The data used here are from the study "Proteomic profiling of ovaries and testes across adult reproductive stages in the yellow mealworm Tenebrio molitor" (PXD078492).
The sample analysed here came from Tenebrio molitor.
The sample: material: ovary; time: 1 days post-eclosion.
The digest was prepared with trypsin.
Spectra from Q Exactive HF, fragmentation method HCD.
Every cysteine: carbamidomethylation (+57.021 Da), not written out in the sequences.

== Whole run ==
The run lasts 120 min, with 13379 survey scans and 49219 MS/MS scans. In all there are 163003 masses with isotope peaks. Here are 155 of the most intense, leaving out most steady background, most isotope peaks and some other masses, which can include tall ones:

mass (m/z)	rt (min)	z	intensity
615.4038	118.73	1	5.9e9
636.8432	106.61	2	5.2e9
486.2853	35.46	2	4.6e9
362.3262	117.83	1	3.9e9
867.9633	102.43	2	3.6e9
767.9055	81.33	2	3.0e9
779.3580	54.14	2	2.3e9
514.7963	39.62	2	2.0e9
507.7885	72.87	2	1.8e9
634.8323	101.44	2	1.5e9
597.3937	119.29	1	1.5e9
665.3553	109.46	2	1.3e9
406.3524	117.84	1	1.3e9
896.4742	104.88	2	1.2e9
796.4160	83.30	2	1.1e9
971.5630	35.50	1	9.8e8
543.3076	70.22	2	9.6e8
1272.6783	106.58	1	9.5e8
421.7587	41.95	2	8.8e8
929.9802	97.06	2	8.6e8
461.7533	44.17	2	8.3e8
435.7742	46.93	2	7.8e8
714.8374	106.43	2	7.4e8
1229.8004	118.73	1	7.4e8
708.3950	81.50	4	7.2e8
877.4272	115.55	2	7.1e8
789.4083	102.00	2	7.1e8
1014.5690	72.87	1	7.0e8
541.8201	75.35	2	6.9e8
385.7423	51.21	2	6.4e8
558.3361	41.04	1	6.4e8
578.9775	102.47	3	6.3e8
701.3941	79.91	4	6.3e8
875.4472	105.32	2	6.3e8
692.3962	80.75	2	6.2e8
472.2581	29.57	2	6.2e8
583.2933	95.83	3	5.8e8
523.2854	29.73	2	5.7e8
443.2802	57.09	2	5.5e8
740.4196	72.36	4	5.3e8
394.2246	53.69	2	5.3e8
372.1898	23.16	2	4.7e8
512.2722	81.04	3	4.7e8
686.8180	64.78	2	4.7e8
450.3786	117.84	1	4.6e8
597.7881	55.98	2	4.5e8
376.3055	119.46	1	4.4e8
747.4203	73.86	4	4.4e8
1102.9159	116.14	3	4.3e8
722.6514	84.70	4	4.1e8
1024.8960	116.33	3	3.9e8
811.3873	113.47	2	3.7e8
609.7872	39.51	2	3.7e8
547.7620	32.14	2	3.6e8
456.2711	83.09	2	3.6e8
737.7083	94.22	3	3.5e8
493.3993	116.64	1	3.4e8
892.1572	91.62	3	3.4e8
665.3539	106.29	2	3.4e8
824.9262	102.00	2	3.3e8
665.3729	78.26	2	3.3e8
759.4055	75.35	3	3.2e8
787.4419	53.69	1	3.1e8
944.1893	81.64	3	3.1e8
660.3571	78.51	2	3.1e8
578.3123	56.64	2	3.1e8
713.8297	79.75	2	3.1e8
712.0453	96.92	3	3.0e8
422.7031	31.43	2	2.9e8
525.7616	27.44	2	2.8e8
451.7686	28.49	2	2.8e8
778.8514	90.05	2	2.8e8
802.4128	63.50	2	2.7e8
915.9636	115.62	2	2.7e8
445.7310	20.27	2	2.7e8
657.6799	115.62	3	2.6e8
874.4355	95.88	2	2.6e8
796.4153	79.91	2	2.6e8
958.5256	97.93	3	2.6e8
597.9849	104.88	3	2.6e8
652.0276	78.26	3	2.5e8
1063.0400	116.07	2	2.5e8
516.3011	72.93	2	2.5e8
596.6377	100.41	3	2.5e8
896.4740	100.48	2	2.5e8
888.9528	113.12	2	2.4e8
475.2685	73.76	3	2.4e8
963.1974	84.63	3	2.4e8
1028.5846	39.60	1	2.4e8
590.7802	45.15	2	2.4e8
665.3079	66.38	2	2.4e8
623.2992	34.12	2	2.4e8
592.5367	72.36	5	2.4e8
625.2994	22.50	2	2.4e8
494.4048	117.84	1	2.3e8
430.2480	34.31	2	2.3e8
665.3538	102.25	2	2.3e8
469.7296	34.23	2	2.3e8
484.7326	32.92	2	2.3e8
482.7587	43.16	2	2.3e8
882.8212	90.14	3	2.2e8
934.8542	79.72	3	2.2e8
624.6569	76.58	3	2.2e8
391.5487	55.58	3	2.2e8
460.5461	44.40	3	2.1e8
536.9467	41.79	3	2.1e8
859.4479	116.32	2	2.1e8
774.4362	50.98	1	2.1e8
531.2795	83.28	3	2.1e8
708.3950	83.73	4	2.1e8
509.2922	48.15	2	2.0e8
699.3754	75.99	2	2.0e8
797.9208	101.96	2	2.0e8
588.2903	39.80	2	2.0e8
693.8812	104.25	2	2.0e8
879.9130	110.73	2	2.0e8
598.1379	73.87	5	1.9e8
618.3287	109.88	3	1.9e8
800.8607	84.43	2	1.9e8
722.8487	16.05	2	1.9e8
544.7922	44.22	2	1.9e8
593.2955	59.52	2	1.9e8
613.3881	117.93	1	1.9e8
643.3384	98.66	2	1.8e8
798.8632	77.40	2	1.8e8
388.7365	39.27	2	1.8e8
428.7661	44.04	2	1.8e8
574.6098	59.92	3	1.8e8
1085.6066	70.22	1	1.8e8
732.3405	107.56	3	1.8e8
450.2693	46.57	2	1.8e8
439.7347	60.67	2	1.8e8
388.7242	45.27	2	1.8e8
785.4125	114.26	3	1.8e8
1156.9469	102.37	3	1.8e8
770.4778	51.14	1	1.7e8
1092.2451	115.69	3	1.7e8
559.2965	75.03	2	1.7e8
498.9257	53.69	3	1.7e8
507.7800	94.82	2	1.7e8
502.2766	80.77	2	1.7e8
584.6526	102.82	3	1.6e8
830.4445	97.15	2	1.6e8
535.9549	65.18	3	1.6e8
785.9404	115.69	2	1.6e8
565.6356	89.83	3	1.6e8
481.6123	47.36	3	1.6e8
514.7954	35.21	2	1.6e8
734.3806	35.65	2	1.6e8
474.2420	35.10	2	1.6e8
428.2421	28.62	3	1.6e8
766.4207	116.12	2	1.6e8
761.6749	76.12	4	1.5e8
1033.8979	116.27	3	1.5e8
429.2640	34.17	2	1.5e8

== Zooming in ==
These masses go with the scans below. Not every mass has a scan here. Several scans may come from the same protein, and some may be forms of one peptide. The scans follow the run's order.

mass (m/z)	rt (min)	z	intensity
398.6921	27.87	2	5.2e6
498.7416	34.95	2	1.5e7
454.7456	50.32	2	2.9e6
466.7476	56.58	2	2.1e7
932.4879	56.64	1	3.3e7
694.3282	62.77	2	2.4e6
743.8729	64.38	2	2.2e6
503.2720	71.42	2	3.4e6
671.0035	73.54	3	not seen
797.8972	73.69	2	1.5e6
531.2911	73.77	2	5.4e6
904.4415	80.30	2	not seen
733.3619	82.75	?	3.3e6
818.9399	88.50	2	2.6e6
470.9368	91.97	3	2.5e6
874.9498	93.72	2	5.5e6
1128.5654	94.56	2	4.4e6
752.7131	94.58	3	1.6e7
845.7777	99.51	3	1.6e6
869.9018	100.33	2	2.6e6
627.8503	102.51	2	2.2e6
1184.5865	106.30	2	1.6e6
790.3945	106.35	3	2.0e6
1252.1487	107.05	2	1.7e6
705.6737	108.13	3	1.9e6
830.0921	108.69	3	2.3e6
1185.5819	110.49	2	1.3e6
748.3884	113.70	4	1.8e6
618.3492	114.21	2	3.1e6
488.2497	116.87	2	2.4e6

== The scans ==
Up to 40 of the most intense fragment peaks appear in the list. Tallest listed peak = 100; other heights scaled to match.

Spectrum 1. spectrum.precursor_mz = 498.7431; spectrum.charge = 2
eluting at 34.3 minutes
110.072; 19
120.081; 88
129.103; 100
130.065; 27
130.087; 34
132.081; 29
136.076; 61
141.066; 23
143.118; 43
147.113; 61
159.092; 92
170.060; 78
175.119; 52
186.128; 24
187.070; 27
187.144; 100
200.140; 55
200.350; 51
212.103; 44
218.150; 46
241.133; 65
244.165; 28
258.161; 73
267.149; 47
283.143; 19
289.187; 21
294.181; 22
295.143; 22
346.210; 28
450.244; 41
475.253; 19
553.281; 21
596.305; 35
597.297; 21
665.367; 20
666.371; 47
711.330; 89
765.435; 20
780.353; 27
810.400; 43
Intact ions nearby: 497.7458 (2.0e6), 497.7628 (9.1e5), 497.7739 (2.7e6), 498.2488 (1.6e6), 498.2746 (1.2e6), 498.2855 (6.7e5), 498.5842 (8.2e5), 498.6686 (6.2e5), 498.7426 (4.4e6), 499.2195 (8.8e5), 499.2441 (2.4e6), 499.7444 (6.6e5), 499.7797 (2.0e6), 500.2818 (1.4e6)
What each peak is:
ion	m/z
y1	147.113
y2	218.150
y3	289.187
y4	346.210
y6	596.305
y7	711.330
y8	810.400
y1-18	129.103
y1-17	130.087
y2-18	200.140
a2	258.161
Imm-Y	136.076
Imm-W	159.092
Putative peptide: WVDSYGAAK (confidence 0.99)
Protein: Enoyl-CoA hydratase (GEV33_006393, A0A8J6LEB6)

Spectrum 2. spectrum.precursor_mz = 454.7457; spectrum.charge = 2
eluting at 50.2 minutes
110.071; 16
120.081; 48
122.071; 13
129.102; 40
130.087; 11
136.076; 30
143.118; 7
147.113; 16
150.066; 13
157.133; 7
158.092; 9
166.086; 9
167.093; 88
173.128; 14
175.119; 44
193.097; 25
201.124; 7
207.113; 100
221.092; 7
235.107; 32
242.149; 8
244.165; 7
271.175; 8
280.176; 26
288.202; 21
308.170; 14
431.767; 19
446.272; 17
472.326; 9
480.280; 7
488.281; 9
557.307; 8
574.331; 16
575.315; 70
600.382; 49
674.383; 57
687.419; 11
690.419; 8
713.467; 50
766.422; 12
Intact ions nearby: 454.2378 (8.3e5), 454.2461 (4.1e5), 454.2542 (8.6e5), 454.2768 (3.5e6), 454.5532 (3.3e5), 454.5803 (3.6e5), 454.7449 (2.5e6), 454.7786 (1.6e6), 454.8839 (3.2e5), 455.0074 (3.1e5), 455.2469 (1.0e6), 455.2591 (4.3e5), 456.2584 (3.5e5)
What each peak is:
ion	m/z
y1	175.119
y2	288.202
y4	488.281
y5	575.315
y6	674.383
b2	235.107
y1-17	158.092
y2-17	271.175
y5-18	557.307
a2	207.113
Imm-F	120.081
Putative peptide: SFVSAELR (confidence 0.90); alternatively FSVSAEIR (confidence 0.05)
More than one peptide fits the precursor and some of the fragments.
Protein: Uncharacterized protein (GEV33_002121, A0A8J6HU22)

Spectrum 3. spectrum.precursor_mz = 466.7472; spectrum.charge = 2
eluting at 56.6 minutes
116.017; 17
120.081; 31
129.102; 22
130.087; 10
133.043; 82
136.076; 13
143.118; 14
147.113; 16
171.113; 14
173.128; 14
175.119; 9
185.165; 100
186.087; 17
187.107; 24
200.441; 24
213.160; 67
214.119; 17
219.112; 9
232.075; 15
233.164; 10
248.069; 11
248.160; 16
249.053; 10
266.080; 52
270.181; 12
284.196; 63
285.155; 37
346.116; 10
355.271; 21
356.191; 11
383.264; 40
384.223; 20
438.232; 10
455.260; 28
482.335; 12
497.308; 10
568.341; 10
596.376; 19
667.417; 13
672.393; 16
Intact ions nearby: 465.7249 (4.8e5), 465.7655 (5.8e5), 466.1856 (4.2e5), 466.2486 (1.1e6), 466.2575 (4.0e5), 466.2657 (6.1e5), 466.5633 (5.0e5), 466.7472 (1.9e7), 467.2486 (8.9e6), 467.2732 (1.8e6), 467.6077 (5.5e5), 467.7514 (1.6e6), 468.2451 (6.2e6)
What each peak is:
ion	m/z
y2	266.080
b2	213.160
b3	284.196
b4	383.264
b5	482.335
b6	596.376
b7	667.417
y2-18	248.069
a2	185.165
a4	355.271
internal AVV	270.181
internal VNA	285.155
internal NAC	346.116
internal AVVN	384.223
Imm-C(cam)	133.043
Putative peptide: VLAVVNACS (confidence 0.99)
Protein: Transferrin-like domain-containing protein (GEV33_008718, A0A8J6LC27)

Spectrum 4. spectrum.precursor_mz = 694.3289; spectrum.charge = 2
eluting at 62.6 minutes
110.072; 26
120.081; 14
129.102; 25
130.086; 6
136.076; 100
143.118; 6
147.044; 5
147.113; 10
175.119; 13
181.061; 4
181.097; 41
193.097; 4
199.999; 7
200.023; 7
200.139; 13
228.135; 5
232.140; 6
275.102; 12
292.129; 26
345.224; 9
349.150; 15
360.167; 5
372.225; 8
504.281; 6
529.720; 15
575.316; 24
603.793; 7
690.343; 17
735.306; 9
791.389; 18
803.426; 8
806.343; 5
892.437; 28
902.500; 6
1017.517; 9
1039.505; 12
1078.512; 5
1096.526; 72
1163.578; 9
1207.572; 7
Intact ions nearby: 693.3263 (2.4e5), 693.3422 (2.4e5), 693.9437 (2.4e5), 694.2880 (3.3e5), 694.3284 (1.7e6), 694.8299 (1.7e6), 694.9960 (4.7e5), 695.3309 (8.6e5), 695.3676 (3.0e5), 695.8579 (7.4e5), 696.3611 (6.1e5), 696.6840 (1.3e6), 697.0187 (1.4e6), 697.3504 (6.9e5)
What each peak is:
ion	m/z
y1	175.119
y2	232.140
y3	345.224
y5	575.316
y6	690.343
y7	791.389
y8	892.437
y9	1039.505
y10	1096.526
b2	292.129
b3	349.150
y10-18	1078.512
y11-18^2+	603.793
b2-17	275.102
Imm-F	120.081
Imm-Y	136.076
Putative peptide: YQGFTTDTEIGR (confidence 0.99)
Protein: Uncharacterized protein (GEV33_002121, A0A8J6HU22)

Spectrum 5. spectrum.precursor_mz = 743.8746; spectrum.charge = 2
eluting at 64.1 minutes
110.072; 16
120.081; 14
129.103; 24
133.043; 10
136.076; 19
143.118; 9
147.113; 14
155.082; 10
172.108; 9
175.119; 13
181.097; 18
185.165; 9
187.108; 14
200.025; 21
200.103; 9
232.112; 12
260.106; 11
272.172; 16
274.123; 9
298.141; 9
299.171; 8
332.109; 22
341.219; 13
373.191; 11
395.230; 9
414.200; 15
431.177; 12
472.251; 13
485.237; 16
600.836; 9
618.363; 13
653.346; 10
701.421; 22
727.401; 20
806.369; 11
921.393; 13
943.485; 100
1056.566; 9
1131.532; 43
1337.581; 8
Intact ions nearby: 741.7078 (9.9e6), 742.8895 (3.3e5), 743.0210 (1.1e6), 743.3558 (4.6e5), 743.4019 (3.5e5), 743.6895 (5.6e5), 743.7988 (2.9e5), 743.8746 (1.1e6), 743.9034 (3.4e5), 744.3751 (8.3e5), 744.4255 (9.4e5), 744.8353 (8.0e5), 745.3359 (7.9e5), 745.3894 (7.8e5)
What each peak is:
ion	m/z
y1	175.119
y8	943.485
y8^2+	472.251
y9	1056.566
b2	187.108
b4	431.177
b3-18	298.141
internal SED	332.109
Putative peptide: VSEDLPENSEVLR (confidence 0.80)
Protein: Uncharacterized protein (GEV33_002121, A0A8J6HU22), if the peptide is right

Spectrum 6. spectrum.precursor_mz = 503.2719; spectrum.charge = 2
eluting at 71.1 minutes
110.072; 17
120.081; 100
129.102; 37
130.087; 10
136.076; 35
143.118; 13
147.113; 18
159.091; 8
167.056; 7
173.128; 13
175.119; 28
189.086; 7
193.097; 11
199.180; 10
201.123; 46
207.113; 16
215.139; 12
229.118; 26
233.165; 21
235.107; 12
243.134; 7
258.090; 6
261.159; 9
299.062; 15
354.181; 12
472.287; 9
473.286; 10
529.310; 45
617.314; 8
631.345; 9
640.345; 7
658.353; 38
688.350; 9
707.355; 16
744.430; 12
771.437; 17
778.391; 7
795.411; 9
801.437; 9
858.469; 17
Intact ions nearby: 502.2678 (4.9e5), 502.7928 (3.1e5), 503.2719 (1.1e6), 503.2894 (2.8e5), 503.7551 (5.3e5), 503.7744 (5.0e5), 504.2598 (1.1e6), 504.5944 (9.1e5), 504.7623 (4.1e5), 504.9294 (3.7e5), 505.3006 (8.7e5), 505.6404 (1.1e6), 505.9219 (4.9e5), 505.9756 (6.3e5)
What each peak is:
ion	m/z
y1	175.119
y4	472.287
y5	529.310
y6	658.353
y7	771.437
y8	858.469
b2	235.107
y6-18	640.345
a2	207.113
internal SI-28	173.128
internal SI	201.123
internal IE-28	215.139
internal IE	243.134
Imm-F	120.081
Putative peptide: FSIEGPSLR (confidence 0.99)
Protein: Uncharacterized protein (GEV33_002121, A0A8J6HU22)

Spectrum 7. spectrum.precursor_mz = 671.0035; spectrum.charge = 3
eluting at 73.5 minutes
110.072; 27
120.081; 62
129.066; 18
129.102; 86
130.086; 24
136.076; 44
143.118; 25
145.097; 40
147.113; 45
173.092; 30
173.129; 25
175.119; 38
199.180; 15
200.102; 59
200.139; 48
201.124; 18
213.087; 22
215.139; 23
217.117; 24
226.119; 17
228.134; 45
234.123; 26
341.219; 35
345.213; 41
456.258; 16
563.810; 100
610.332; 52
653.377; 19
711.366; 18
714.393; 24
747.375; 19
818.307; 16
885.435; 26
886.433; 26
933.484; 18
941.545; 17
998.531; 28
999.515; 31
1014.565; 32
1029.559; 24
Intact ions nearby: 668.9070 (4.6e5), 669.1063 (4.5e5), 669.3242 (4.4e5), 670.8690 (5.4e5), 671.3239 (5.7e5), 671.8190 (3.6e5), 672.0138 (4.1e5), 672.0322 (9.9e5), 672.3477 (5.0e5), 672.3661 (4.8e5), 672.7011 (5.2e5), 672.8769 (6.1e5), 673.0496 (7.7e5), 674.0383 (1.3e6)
What each peak is:
ion	m/z
y1	147.113
y5	610.332
y12^2+	711.366
b2	173.092
y1-18	129.102
y1-17	130.086
a2	145.097
Imm-H	110.072
Putative peptide: TASIESPQVDWSVPHQTK selected as M+1 (confidence 0.60)
Protein: Intersectin-1 (GEV33_007908, A0A8J6LAJ0), if the peptide is right

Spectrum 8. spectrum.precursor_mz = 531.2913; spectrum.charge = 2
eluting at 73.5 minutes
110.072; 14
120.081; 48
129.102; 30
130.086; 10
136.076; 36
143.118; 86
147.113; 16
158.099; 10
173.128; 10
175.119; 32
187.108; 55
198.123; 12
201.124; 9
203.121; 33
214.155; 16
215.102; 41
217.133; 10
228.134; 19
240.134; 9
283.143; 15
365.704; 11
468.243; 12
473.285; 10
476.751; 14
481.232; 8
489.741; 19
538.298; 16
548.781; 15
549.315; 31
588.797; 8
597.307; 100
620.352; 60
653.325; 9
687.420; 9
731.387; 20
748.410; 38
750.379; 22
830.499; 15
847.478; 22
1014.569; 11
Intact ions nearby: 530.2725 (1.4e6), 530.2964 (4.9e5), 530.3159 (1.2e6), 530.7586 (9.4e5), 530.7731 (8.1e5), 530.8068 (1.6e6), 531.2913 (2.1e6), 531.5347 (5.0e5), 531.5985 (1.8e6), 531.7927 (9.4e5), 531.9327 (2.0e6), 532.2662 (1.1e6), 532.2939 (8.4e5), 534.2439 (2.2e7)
What each peak is:
ion	m/z
y1	175.119
y5	549.315
y6	620.352
y7	748.410
y8	847.478
b2	215.102
y7-17	731.387
a2	187.108
Imm-F	120.081
Putative peptide: DVVQAGFLGR (confidence 0.99)
Protein: Enoyl-CoA hydratase (GEV33_006393, A0A8J6LEB6)

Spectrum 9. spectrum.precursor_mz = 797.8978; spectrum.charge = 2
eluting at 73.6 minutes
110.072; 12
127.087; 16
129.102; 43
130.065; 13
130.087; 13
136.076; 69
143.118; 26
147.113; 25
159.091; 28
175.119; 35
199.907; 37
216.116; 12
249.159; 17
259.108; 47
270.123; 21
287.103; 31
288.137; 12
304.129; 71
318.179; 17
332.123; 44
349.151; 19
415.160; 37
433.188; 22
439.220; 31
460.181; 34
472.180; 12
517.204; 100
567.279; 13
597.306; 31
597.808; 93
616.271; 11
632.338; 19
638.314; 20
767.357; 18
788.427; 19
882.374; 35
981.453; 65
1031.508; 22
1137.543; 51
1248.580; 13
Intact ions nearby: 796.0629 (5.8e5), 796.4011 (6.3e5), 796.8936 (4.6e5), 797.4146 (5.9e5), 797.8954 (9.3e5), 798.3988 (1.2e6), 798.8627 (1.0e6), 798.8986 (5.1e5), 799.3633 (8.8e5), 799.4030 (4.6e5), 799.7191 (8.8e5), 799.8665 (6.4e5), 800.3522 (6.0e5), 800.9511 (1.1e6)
What each peak is:
ion	m/z
y1	147.113
y3	318.179
y6	632.338
y8	788.427
y10	1031.508
b2	288.137
y1-18	129.102
y1-17	130.087
b2-18	270.123
b3-18	433.188
Imm-Y	136.076
Imm-W	159.091
Putative peptide: WTYINEGVTNVNGK (confidence 0.90)
Protein: hydroxyisourate hydrolase (GEV33_005364, A0A8J6HN30)

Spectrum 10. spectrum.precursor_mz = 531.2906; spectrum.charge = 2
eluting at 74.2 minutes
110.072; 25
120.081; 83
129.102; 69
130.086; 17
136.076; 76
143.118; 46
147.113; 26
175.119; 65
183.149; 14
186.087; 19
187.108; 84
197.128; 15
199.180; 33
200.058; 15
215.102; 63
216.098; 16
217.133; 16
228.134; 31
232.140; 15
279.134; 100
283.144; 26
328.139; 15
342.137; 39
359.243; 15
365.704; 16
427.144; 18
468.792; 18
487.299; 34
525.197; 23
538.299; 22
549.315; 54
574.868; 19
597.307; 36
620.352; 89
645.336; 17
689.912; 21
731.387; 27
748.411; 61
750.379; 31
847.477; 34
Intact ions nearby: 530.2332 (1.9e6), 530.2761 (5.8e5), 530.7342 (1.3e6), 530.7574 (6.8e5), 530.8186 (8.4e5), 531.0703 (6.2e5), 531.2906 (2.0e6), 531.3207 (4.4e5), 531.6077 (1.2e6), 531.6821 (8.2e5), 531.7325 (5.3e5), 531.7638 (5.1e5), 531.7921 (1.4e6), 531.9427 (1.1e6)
The same precursor as scan 8. Shared peaks include scan 8's b2, y1, y5, y6, y7 and y8.
What each peak is:
ion	m/z
y1	175.119
y2	232.140
y5	549.315
y6	620.352
y7	748.411
y8	847.477
b2	215.102
y7-17	731.387
a2	187.108
Imm-F	120.081
Putative peptide: DVVQAGFLGR (confidence 0.99)
Protein: Enoyl-CoA hydratase (GEV33_006393, A0A8J6LEB6)

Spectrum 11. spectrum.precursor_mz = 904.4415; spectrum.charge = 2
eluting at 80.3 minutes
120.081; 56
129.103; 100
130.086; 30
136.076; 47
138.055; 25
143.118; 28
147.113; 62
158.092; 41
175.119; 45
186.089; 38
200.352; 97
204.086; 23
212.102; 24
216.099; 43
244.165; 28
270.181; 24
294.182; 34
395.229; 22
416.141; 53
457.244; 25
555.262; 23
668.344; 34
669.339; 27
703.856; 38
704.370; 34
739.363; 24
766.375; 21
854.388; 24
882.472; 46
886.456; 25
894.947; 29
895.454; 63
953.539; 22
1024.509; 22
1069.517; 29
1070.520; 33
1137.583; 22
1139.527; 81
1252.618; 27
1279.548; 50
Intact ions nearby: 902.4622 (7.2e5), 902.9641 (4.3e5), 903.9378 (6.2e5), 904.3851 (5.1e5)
What each peak is:
ion	m/z
y1	147.113
y2	294.182
y3	395.229
y4	555.262
y5	668.344
y12^2+	703.856
b10	1024.509
b11	1139.527
b12	1252.618
y1-18	129.103
y1-17	130.086
a2	143.118
Imm-F	120.081
Putative peptide: AVDDGRPELADICTFK selected as M+1 (confidence 0.90)
Protein: Uncharacterized protein (GEV33_002121, A0A8J6HU22)

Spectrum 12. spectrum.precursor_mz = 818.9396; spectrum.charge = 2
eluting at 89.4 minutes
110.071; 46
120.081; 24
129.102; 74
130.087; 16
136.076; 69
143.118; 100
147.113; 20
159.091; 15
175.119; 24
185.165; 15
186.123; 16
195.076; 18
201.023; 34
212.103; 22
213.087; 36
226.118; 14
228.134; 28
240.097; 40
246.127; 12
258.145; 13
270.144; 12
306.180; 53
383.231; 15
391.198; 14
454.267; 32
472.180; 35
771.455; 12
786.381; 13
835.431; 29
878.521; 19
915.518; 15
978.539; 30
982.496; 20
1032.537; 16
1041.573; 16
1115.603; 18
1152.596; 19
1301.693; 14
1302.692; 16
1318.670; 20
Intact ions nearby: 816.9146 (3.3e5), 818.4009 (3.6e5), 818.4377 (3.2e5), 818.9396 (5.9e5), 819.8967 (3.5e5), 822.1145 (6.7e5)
What each peak is:
ion	m/z
y1	147.113
y7	835.431
y8	982.496
y10	1152.596
y1-18	129.102
y1-17	130.087
y2-17	258.145
a2	143.118
internal YVQ	391.198
Imm-F	120.081
Imm-Y	136.076
Putative peptide: IGNTVGIFPSNYVQK (confidence 0.80)
Protein: Intersectin-1 (GEV33_007908, A0A8J6LAJ0), if the peptide is right

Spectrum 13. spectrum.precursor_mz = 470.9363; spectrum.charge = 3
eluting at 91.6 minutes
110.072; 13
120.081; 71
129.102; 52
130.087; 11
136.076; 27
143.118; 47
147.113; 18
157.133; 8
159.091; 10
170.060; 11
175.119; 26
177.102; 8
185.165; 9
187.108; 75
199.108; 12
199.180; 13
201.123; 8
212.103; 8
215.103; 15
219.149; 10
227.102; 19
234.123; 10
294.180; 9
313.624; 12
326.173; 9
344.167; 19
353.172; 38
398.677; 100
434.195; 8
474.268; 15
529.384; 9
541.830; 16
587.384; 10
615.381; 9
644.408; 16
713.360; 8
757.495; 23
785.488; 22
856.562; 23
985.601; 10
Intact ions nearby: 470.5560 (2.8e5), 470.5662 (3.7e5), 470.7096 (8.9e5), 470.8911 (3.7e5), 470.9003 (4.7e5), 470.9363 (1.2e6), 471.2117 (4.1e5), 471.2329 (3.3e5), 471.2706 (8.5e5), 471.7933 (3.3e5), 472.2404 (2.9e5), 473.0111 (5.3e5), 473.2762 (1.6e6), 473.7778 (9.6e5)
What each peak is:
ion	m/z
y1	175.119
y4	529.384
y5	644.408
y6	757.495
y7	856.562
y8	985.601
y9^2+	541.830
b2	215.103
a2	187.108
internal PEV	326.173
Putative peptide: DVNPEVLDIIKR (confidence 0.99)
Protein: Enoyl-CoA hydratase (GEV33_006393, A0A8J6LEB6)

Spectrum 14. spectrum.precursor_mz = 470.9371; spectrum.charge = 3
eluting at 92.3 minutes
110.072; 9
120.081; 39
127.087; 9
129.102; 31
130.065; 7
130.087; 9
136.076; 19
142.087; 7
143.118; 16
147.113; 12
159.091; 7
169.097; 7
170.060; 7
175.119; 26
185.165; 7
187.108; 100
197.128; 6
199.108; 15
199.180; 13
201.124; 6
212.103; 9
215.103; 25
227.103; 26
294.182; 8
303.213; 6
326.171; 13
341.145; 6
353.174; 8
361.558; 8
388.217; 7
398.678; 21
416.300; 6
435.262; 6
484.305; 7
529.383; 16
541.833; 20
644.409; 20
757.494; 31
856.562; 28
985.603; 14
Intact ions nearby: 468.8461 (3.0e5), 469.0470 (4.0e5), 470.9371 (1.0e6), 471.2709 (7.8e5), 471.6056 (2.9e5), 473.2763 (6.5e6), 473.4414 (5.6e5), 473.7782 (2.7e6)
The same precursor as scan 13. Recurring here: that scan's b2, y1, y4, y5, y6, y7, y8 and y9^2+.
What each peak is:
ion	m/z
y1	175.119
y2	303.213
y3	416.300
y4	529.383
y5	644.409
y6	757.494
y7	856.562
y8	985.603
y9^2+	541.833
y9^3+	361.558
b2	215.103
y8-18^2+	484.305
a2	187.108
internal PE-28	199.108
internal NP	212.103
internal PE	227.103
internal PEV	326.171
internal NPE	341.145
Putative peptide: DVNPEVLDIIKR (confidence 0.99)
Protein: Enoyl-CoA hydratase (GEV33_006393, A0A8J6LEB6)

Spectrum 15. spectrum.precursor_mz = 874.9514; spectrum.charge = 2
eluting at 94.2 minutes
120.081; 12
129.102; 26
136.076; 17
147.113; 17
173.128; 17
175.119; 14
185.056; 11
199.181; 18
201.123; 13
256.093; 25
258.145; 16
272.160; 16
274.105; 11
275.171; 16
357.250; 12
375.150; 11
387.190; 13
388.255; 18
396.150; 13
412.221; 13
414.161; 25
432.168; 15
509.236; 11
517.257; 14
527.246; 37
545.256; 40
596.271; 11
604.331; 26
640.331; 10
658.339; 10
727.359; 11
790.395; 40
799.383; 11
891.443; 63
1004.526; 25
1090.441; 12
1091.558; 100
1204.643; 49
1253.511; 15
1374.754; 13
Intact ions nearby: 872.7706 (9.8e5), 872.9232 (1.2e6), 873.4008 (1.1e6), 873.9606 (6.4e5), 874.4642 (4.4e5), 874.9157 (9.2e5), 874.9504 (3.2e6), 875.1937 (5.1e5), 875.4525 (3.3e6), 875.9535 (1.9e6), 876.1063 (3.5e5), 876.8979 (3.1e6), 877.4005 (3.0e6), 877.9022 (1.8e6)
What each peak is:
ion	m/z
y1	147.113
y2	275.171
y3	388.255
y5	604.331
y7	790.395
y8	891.443
y9	1004.526
y10	1091.558
y11	1204.643
y13	1374.754
b3	274.105
b4	375.150
b5	432.168
b6	545.256
b7	658.339
y1-18	129.102
y2-17	258.145
b2-18	185.056
b3-18	256.093
b5-18	414.161
b6-18	527.246
b7-18	640.331
b8-18	727.359
internal IS-28	173.128
internal IS	201.123
internal TGL	272.160
Putative peptide: DSATGLISITGESEIQK (confidence 0.99)
Protein: Transferrin-like domain-containing protein (GEV33_008718, A0A8J6LC27)

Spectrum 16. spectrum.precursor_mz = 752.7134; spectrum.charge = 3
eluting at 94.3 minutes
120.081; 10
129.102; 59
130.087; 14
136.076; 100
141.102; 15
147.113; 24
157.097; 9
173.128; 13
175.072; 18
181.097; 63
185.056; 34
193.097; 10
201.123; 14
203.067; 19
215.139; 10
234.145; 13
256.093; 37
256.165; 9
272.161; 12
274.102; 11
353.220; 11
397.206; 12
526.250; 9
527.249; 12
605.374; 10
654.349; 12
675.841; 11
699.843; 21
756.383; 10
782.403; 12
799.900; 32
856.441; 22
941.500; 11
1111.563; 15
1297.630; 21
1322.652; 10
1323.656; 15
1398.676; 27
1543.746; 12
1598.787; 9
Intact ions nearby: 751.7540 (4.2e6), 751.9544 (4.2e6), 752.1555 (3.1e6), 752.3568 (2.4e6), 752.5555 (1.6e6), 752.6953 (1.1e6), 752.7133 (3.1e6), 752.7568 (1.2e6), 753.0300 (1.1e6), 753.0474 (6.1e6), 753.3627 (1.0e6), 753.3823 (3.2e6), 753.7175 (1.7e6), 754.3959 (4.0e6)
Against scan 15, the neutral mass is about 507.23 Da heavier. The peaks in common include scan 15's b3 and y1. Moved by the same mass: scan 15's y2 to 782.403 (y6 here), y5 to 1111.563 (y9 here), y7 to 1297.630 (y11 here), y8 to 1398.676 (y12 here), y10 to 1598.787 (y14 here).
What each peak is:
ion	m/z
y1	147.113
y2	234.145
y3	397.206
y4	526.250
y5	654.349
y6	782.403
y9	1111.563
y11	1297.630
y12	1398.676
y12^2+	699.843
y13^2+	756.383
y14	1598.787
y14^2+	799.900
y15^2+	856.441
y17^2+	941.500
b2	203.067
b3	274.102
y1-18	129.102
y1-17	130.087
b2-18	185.056
b3-18	256.093
b6-18	527.249
a2	175.072
internal IS-28	173.128
internal IS	201.123
internal IT	215.139
internal TGL	272.161
Imm-Y	136.076
Putative peptide: DSATGLISITGESEIQKEYSK (confidence 0.99)
Protein: Transferrin-like domain-containing protein (GEV33_008718, A0A8J6LC27)

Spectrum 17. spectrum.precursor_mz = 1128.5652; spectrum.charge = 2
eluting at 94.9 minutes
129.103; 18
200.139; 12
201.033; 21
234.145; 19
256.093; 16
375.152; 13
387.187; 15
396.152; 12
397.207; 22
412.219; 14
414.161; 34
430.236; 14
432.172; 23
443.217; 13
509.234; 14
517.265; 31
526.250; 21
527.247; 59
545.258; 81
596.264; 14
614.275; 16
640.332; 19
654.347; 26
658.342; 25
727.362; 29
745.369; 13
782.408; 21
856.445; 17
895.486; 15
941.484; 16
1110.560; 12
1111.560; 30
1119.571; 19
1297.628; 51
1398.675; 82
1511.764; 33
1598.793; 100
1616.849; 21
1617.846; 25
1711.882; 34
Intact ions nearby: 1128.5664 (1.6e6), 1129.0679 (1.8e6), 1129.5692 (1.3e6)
The same neutral mass as scan 16, at another charge. The peaks in common include that scan's y5, y6, y9, y11, y12, y14, y15^2+ and y17^2+.
What each peak is:
ion	m/z
y2	234.145
y3	397.207
y4	526.250
y5	654.347
y6	782.408
y7	895.486
y9	1111.560
y11	1297.628
y12	1398.675
y13	1511.764
y14	1598.793
y15	1711.882
y15^2+	856.445
y17^2+	941.484
b4	375.152
b5	432.172
b6	545.258
b7	658.342
b8	745.369
y1-18	129.103
b3-18	256.093
b5-18	414.161
b6-18	527.247
b7-18	640.332
b8-18	727.362
a6	517.265
parent-18^2+	1119.571
Putative peptide: DSATGLISITGESEIQKEYSK (confidence 0.99)
Protein: Transferrin-like domain-containing protein (GEV33_008718, A0A8J6LC27)

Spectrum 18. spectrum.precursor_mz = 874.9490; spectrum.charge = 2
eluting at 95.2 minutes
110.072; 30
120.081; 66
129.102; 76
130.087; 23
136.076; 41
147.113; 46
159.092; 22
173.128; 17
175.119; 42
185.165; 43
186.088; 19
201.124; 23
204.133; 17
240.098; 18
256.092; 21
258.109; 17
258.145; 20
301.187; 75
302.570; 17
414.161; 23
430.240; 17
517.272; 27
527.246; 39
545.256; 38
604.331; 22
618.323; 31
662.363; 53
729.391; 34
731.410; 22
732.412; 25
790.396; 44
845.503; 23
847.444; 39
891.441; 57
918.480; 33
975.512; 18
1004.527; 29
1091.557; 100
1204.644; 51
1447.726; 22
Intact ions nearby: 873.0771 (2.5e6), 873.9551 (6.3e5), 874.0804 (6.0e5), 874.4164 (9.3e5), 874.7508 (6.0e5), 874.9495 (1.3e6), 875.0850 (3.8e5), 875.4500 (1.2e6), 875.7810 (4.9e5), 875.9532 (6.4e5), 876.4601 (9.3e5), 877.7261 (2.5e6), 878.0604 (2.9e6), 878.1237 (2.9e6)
The same precursor as scan 15. Recurring here: scan 15's b6, y1, y5, y7, y8, y9, y10 and y11.
What each peak is:
ion	m/z
y1	147.113
y5	604.331
y7	790.396
y8	891.441
y9	1004.527
y10	1091.557
y11	1204.644
b6	545.256
y1-18	129.102
y1-17	130.087
y2-17	258.145
y14-18^2+	729.391
b3-18	256.092
b5-18	414.161
b6-18	527.246
Putative peptide: DSATGLISITGESEIQK (confidence 0.90)
Protein: Transferrin-like domain-containing protein (GEV33_008718, A0A8J6LC27)

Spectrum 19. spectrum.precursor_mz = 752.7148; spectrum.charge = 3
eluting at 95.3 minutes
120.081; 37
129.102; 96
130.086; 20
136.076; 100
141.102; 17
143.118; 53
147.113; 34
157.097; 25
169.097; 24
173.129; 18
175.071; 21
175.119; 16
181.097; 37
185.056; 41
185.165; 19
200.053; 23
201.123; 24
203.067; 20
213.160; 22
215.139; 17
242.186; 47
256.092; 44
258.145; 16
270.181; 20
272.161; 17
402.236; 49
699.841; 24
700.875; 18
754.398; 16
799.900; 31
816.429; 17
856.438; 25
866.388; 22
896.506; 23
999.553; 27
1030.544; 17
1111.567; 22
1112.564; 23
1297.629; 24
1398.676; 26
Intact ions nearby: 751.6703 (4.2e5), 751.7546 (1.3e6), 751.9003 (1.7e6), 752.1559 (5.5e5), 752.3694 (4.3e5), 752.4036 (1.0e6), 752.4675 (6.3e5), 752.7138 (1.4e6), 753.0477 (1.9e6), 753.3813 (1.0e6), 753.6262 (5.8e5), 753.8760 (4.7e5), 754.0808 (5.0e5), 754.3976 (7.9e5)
Same precursor as scan 16. The peaks in common include that scan's b2, y1, y9, y11, y12, y12^2+, y14^2+ and y15^2+.
What each peak is:
ion	m/z
y1	147.113
y9	1111.567
y11	1297.629
y12	1398.676
y12^2+	699.841
y14^2+	799.900
y15^2+	856.438
b2	203.067
y1-18	129.102
y1-17	130.086
b2-18	185.056
b3-18	256.092
a2	175.071
internal TGL	272.161
Imm-Y	136.076
y9 13C	1112.564
Putative peptide: DSATGLISITGESEIQKEYSK (confidence 0.90)
Protein: Transferrin-like domain-containing protein (GEV33_008718, A0A8J6LC27)

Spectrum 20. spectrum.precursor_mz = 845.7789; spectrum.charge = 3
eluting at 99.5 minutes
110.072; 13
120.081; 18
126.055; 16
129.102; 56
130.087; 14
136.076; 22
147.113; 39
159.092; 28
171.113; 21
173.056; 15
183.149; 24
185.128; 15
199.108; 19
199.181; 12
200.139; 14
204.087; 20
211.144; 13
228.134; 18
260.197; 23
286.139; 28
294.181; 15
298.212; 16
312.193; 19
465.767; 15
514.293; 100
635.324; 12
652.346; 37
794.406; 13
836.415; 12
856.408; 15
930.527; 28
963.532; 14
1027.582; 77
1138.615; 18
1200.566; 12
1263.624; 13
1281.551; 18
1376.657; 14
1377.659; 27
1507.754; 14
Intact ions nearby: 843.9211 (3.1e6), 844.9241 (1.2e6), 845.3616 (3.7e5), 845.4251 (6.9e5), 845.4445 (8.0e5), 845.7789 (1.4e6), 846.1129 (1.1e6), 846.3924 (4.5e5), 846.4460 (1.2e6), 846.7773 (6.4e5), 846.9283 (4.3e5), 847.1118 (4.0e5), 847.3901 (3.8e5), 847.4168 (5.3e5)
What each peak is:
ion	m/z
y1	147.113
y2	260.197
y9	930.527
y9^2+	465.767
y10	1027.582
y10^2+	514.293
b5	652.346
b8	963.532
b14	1507.754
y1-18	129.102
y1-17	130.087
b5-17	635.324
internal IG	171.113
internal GD	173.056
internal PI-28	183.149
internal PI	211.144
internal IGD	286.139
internal PIT-18	294.181
internal PIT	312.193
Imm-F	120.081
Imm-Y	136.076
Putative peptide: KFYNVPITIGDSGDPPQSGTSILK selected as M+1 (confidence 0.90)
Protein: Uncharacterized protein (GEV33_002121, A0A8J6HU22)

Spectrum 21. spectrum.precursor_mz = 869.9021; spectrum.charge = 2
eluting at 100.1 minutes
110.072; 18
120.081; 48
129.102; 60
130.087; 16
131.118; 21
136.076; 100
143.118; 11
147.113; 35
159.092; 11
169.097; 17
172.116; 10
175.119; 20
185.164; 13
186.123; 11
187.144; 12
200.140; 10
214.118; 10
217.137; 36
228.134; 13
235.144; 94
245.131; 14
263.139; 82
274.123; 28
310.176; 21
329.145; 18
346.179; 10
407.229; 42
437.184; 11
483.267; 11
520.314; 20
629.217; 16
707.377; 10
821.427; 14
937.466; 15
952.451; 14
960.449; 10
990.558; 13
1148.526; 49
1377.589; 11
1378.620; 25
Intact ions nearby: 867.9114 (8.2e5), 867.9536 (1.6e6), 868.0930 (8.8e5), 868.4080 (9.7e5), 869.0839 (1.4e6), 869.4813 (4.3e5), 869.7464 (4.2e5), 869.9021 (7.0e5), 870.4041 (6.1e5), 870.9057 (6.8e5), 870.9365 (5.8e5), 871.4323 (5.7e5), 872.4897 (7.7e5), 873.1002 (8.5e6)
What each peak is:
ion	m/z
y1	147.113
y2	310.176
y3	407.229
y4	520.314
y6	821.427
y9	1148.526
y11	1377.589
b2	263.139
y1-18	129.102
y1-17	130.087
b2-18	245.131
a2	235.144
internal VN-28	186.123
internal VN	214.118
internal VND	329.145
internal PDDWD	629.217
Imm-Y	136.076
Imm-W	159.092
Putative peptide: VYVNDPDDWDLPYK (confidence 0.99)
Protein: Uncharacterized protein (GEV33_002121, A0A8J6HU22)

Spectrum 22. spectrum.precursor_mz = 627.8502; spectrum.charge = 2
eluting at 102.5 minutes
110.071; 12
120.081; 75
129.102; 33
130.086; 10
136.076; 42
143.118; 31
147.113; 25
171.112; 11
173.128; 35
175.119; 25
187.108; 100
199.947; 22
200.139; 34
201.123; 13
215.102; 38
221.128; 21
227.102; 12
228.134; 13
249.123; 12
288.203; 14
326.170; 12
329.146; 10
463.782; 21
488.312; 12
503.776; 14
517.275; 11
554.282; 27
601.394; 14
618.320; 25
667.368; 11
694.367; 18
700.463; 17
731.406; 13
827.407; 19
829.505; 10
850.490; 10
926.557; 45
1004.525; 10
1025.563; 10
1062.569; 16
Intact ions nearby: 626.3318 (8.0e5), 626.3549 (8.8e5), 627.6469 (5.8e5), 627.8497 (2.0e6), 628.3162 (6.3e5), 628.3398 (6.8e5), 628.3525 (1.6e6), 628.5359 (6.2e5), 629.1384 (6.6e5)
Relative to scan 13, the neutral mass is about 156.10 Da lighter. Recurring here: that scan's b2. Moved by the same mass, divided by the ion's charge: scan 13's y5 to 488.312 (y4 here), y6 to 601.394 (y5 here), y7 to 700.463 (y6 here), y8 to 829.505 (y7 here), y9^2+ to 463.782 (y8^2+ here).
What each peak is:
ion	m/z
y1	147.113
y4	488.312
y5	601.394
y6	700.463
y7	829.505
y8	926.557
y8^2+	463.782
b2	215.102
b3	329.146
y1-18	129.102
y1-17	130.086
a2	187.108
internal PEV	326.170
internal PEVLD	554.282
internal PEVLDI	667.368
Putative peptide: DVNPEVLDIIK (confidence 0.99)
Protein: Enoyl-CoA hydratase (GEV33_006393, A0A8J6LEB6)

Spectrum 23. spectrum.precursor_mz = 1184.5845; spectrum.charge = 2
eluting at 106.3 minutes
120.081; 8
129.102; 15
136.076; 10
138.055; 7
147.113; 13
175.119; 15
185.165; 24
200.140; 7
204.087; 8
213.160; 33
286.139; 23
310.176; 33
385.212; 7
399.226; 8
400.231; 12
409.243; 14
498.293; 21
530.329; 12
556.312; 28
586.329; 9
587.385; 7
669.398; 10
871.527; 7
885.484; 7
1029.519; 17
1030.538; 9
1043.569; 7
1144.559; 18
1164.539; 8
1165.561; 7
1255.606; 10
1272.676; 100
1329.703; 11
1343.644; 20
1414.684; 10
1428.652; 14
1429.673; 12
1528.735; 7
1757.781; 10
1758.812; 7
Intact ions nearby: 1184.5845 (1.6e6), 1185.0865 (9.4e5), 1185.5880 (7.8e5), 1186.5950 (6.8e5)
What each peak is:
ion	m/z
y1	147.113
y2	310.176
y3	409.243
y4	556.312
y5	669.398
y9	1029.519
y10	1144.559
y12	1343.644
y13	1414.684
y14	1528.735
y16	1757.781
b2	213.160
b5	498.293
y1-18	129.102
a2	185.165
internal IGD	286.139
internal IIGD	399.226
Imm-F	120.081
Imm-Y	136.076
Putative peptide: VIIGDINDNAAQDGSSEIFVYK (confidence 0.99)
Protein: Uncharacterized protein (GEV33_002121, A0A8J6HU22)

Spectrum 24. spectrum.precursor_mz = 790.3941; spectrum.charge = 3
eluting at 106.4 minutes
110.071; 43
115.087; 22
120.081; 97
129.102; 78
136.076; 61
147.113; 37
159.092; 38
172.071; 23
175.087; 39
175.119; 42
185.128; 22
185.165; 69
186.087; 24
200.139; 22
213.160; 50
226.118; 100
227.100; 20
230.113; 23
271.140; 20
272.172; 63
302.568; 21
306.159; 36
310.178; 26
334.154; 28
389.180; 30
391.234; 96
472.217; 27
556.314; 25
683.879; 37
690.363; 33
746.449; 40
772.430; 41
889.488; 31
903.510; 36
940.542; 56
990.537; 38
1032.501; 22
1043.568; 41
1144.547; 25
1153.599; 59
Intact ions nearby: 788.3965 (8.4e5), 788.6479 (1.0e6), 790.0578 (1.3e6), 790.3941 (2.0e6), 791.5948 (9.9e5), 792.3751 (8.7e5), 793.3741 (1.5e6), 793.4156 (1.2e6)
What each peak is:
ion	m/z
y1	147.113
y2	310.178
y4	556.314
y10	1144.547
b2	213.160
y1-18	129.102
y3-18	391.234
a2	185.165
internal AAQ	271.140
Imm-F	120.081
Imm-Y	136.076
Putative peptide: VIIGDINDNAAQDGSSEIFVYK selected as M+1 (confidence 0.60)
Protein: Uncharacterized protein (GEV33_002121, A0A8J6HU22), if the peptide is right

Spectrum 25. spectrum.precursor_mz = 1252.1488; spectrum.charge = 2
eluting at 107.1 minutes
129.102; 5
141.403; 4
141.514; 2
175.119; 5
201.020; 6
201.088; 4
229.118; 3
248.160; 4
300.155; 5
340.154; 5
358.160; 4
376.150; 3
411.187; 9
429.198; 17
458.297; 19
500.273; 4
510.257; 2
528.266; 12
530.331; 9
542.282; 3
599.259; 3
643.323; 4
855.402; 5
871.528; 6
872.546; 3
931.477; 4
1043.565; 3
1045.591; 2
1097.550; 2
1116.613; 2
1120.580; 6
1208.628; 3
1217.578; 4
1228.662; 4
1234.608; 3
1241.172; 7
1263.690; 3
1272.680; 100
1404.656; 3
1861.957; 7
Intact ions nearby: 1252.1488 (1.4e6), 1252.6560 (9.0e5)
What each peak is:
ion	m/z
y2	248.160
y4	458.297
y10	1045.591
y12	1263.690
y17	1861.957
y17^2+	931.477
b2	229.118
b3	358.160
b4	429.198
b5	528.266
y1-18	129.102
b3-18	340.154
b4-18	411.187
b5-18	510.257
a5	500.273
internal VEA	300.155
internal PQNCV	599.259
Putative peptide: EVEAVIPQNCVFATNTSAIPITK selected as M+1 (confidence 0.90)
Protein: Enoyl-CoA hydratase (GEV33_006393, A0A8J6LEB6)

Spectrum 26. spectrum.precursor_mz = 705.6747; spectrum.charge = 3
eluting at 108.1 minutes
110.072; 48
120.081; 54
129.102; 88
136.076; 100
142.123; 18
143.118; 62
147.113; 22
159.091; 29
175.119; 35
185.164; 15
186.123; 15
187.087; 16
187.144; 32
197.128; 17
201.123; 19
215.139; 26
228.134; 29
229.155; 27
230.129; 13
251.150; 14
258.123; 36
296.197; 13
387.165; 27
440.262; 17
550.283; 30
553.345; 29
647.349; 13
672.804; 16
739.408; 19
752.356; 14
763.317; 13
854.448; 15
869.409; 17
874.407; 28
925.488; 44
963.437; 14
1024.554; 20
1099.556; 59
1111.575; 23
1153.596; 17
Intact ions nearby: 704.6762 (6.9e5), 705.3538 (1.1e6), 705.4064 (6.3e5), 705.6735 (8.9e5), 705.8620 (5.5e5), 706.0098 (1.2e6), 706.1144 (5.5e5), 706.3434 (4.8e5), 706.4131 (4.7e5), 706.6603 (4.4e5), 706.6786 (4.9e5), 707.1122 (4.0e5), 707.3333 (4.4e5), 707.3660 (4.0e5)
What each peak is:
ion	m/z
y1	175.119
y6	874.407
y8	1099.556
y8^2+	550.283
y12^2+	752.356
y14^2+	869.409
b2	215.139
b2-18	197.128
a2	187.144
Imm-F	120.081
Imm-Y	136.076
Putative peptide: LTYSFTSTDPKFEEFFR (confidence 0.90)
Protein: Uncharacterized protein (GEV33_002121, A0A8J6HU22)
Likely also present: AWEVWADLPAPR/2 at m/z 705.86, with b2 258.123, b3 387.165, y4 440.262, y5 553.345, y7 739.408, y8 925.488, y9 1024.554, y10 1153.596

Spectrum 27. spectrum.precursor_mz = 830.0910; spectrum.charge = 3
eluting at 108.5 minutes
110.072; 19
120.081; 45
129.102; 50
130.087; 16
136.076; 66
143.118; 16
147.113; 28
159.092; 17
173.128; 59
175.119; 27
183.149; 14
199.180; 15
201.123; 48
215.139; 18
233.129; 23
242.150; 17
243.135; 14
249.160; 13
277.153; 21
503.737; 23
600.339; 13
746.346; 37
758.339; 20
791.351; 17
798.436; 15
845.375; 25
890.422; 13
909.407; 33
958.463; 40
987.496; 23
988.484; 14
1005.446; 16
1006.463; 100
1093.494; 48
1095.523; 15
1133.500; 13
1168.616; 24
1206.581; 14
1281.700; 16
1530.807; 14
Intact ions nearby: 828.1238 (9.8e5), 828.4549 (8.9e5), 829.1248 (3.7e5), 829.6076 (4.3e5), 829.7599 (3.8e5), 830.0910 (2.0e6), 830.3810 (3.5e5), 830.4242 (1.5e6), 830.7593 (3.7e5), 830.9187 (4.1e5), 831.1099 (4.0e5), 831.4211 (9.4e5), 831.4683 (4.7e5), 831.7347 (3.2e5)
What each peak is:
ion	m/z
y1	175.119
y6	746.346
y7	909.407
y8	1006.463
y8^2+	503.737
y9	1093.494
y10	1206.581
b2	201.123
b7	845.375
b8	958.463
a2	173.128
Imm-H	110.072
Imm-Y	136.076
Putative peptide: TVTENYHIPILLSPYGYSTYR selected as M+1 (confidence 0.99)
Protein: hydroxyisourate hydrolase (GEV33_005364, A0A8J6HN30)

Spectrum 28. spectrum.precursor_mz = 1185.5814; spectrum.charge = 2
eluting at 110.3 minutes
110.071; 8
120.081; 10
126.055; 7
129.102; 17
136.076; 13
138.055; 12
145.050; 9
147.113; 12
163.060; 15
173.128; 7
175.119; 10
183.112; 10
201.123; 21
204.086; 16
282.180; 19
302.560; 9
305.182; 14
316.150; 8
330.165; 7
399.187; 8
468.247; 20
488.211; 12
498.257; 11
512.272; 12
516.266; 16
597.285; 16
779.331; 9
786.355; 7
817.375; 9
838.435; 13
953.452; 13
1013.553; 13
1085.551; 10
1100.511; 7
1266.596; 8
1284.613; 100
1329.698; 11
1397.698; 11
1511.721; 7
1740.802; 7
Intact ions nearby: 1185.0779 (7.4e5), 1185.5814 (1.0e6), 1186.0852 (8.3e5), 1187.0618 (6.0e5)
What each peak is:
ion	m/z
y1	147.113
y3	305.182
y4	468.247
y5	597.285
y7	838.435
y8	953.452
y9	1100.511
y11	1284.613
y12	1397.698
y13	1511.721
y15	1740.802
b2	201.123
b5	516.266
b10	1085.551
y1-18	129.102
y11-18	1266.596
b2-18	183.112
b3-18	282.180
b5-18	498.257
a2	173.128
internal VTD	316.150
internal TDI	330.165
Imm-F	120.081
Imm-Y	136.076
Putative peptide: VTVTDINDNLPSFDQLEYSAK selected as M+1 (confidence 0.99)
Protein: Uncharacterized protein (GEV33_002121, A0A8J6HU22)

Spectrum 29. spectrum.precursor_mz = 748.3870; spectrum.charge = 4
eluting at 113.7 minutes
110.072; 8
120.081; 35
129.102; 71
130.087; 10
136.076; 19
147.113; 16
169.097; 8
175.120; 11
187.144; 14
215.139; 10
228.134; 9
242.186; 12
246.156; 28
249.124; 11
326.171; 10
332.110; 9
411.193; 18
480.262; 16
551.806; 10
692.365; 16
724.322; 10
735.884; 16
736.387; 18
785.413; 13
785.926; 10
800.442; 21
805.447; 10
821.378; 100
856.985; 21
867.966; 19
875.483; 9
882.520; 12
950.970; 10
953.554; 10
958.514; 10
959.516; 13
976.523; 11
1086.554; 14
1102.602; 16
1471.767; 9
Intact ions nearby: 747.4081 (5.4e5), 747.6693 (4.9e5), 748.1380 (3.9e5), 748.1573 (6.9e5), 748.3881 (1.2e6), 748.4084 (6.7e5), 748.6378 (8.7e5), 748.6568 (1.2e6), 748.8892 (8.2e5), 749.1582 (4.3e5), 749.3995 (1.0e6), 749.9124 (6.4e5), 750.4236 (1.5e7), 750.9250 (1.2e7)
What each peak is:
ion	m/z
y1	147.113
y6	692.365
y7	805.447
y10	1086.554
y14^2+	735.884
y15^2+	785.413
y18^2+	950.970
b4	480.262
b9	875.483
b10	976.523
y1-18	129.102
y1-17	130.087
b10-18	958.514
internal VGA	228.134
internal PDL	326.171
internal SDE	332.110
Imm-H	110.072
Imm-F	120.081
Imm-Y	136.076
y14^2+ 13C	736.387
b10-18 13C	959.516
Putative peptide: KFGFPVGAATLSDEVGLDVGSHIGPDLYK selected as M+1 (confidence 0.90)
Protein: Enoyl-CoA hydratase (GEV33_006393, A0A8J6LEB6)

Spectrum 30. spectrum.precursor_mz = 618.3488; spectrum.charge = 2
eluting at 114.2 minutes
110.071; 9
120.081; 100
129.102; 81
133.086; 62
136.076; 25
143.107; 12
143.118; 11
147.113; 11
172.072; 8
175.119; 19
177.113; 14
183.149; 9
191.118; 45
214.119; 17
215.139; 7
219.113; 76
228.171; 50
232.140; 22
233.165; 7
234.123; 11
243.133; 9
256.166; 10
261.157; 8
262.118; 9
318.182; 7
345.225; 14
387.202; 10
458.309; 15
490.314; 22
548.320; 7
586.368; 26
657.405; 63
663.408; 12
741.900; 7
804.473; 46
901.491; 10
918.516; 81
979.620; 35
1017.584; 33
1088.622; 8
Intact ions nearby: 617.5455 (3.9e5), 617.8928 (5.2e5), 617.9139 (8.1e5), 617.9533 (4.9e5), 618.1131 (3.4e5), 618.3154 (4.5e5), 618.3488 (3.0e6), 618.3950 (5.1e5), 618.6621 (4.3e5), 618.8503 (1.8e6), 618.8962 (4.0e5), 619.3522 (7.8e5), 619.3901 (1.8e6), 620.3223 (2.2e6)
What each peak is:
ion	m/z
y1	175.119
y2	232.140
y3	345.225
y4	458.309
y5	586.368
y6	657.405
y7	804.473
y8	918.516
y9	1017.584
y10	1088.622
b2	219.113
b3	318.182
y8-17	901.491
a2	191.118
internal VN	214.119
internal NF-28	234.123
internal NF	262.118
Imm-F	120.081
Putative peptide: FAVNFAQLLGR (confidence 0.99)
Protein: Uncharacterized protein (GEV33_007388, A0A8J6HIR3)

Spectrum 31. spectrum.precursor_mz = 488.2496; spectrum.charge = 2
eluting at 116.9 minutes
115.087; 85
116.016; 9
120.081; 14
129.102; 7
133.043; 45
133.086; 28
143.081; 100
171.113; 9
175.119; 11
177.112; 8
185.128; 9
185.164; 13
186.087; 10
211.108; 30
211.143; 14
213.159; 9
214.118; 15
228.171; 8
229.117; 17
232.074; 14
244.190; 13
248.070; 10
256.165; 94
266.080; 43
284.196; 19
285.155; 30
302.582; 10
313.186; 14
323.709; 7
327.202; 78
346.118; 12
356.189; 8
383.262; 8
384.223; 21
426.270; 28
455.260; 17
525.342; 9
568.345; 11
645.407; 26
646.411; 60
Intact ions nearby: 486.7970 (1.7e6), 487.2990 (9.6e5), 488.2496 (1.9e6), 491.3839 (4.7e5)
Relative to scan 3, the neutral mass is about 43.00 Da heavier. The peaks in common include scan 3's y2. Moved by the same mass: that scan's b2 to 256.165, b3 to 327.202, b4 to 426.270, b5 to 525.342.
What each peak is:
ion	m/z
y2	266.080
b1	143.081
b2	256.165
b3	327.202
b4	426.270
b5	525.342
y2-18	248.070
a1	115.087
a2	228.171
internal AV	171.113
internal LA	185.128
internal NA	186.087
internal VN	214.118
internal AC	232.074
internal LAV	284.196
internal VNA	285.155
internal VVN	313.186
internal NAC	346.118
internal LAVV	383.262
internal AVVN	384.223
Imm-C(cam)	133.043
Putative peptide: (+43.01)-VLAVVNACS (confidence 0.90)
Protein: Transferrin-like domain-containing protein (GEV33_008718, A0A8J6LC27)

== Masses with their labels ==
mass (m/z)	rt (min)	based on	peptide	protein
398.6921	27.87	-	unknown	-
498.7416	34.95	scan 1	WVDSYGAAK	Enoyl-CoA hydratase (A0A8J6LEB6)
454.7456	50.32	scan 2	SFVSAELR	Uncharacterized protein (A0A8J6HU22)
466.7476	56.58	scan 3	VLAVVNACS	Transferrin-like domain-containing protein (A0A8J6LC27)
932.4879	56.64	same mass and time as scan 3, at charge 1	VLAVVNACS	Transferrin-like domain-containing protein (A0A8J6LC27)
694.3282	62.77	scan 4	YQGFTTDTEIGR	Uncharacterized protein (A0A8J6HU22)
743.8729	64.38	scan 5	VSEDLPENSEVLR (uncertain)	Uncharacterized protein (A0A8J6HU22), if the peptide is right
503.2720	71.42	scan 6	FSIEGPSLR	Uncharacterized protein (A0A8J6HU22)
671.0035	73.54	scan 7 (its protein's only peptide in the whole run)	TASIESPQVDWSVPHQTK selected as M+1 (uncertain)	Intersectin-1 (A0A8J6LAJ0), if the peptide is right (rests on one peptide)
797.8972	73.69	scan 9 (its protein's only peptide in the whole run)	WTYINEGVTNVNGK	hydroxyisourate hydrolase (A0A8J6HN30) (rests on one peptide)
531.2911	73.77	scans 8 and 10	DVVQAGFLGR	Enoyl-CoA hydratase (A0A8J6LEB6)
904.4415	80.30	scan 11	AVDDGRPELADICTFK selected as M+1	Uncharacterized protein (A0A8J6HU22)
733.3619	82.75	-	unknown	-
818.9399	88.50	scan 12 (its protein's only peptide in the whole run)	IGNTVGIFPSNYVQK (uncertain)	Intersectin-1 (A0A8J6LAJ0), if the peptide is right (rests on one peptide)
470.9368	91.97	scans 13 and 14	DVNPEVLDIIKR	Enoyl-CoA hydratase (A0A8J6LEB6)
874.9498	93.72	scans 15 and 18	DSATGLISITGESEIQK	Transferrin-like domain-containing protein (A0A8J6LC27)
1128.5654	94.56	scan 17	DSATGLISITGESEIQKEYSK	Transferrin-like domain-containing protein (A0A8J6LC27)
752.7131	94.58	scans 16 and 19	DSATGLISITGESEIQKEYSK	Transferrin-like domain-containing protein (A0A8J6LC27)
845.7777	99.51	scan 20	KFYNVPITIGDSGDPPQSGTSILK selected as M+1	Uncharacterized protein (A0A8J6HU22)
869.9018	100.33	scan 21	VYVNDPDDWDLPYK	Uncharacterized protein (A0A8J6HU22)
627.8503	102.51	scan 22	DVNPEVLDIIK	Enoyl-CoA hydratase (A0A8J6LEB6)
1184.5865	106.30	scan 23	VIIGDINDNAAQDGSSEIFVYK	Uncharacterized protein (A0A8J6HU22)
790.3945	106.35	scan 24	VIIGDINDNAAQDGSSEIFVYK selected as M+1 (uncertain)	Uncharacterized protein (A0A8J6HU22), if the peptide is right
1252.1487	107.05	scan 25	EVEAVIPQNCVFATNTSAIPITK selected as M+1	Enoyl-CoA hydratase (A0A8J6LEB6)
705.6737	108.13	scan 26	LTYSFTSTDPKFEEFFR	Uncharacterized protein (A0A8J6HU22)
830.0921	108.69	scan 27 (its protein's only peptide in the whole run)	TVTENYHIPILLSPYGYSTYR selected as M+1	hydroxyisourate hydrolase (A0A8J6HN30) (rests on one peptide)
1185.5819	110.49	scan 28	VTVTDINDNLPSFDQLEYSAK selected as M+1	Uncharacterized protein (A0A8J6HU22)
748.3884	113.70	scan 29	KFGFPVGAATLSDEVGLDVGSHIGPDLYK selected as M+1	Enoyl-CoA hydratase (A0A8J6LEB6)
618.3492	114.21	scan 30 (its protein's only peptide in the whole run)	FAVNFAQLLGR	Uncharacterized protein (A0A8J6HIR3) (rests on one peptide)
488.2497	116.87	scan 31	(+43.01)-VLAVVNACS	Transferrin-like domain-containing protein (A0A8J6LC27)

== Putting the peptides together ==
- Scans 1, 8, 10, 13, 14, 22, 25 and 29: 6 peptides of Enoyl-CoA hydratase (GEV33_006393, A0A8J6LEB6). These scans cover residues 193-215, 309-337, 353-362, 379-390 and 451-459 of its 495 residues.
- Scans 2, 4, 6, 11, 20, 21, 23, 26 and 28: 9 peptides of Uncharacterized protein (GEV33_002121, A0A8J6HU22). These scans cover residues 119-155, 182-198, 739-747, 758-829 and 1128-1135 of its 1967 residues. Scans 5 and 24 may belong here too.
- Scans 3, 15, 16, 17, 18, 19 and 31: 3 peptides of Transferrin-like domain-containing protein (GEV33_008718, A0A8J6LC27). These scans cover residues 983-1012 of its 1012 residues.
- Scans 9 and 27: 2 peptides of hydroxyisourate hydrolase (GEV33_005364, A0A8J6HN30). These scans cover residues 122-135 and 180-200 of its 202 residues.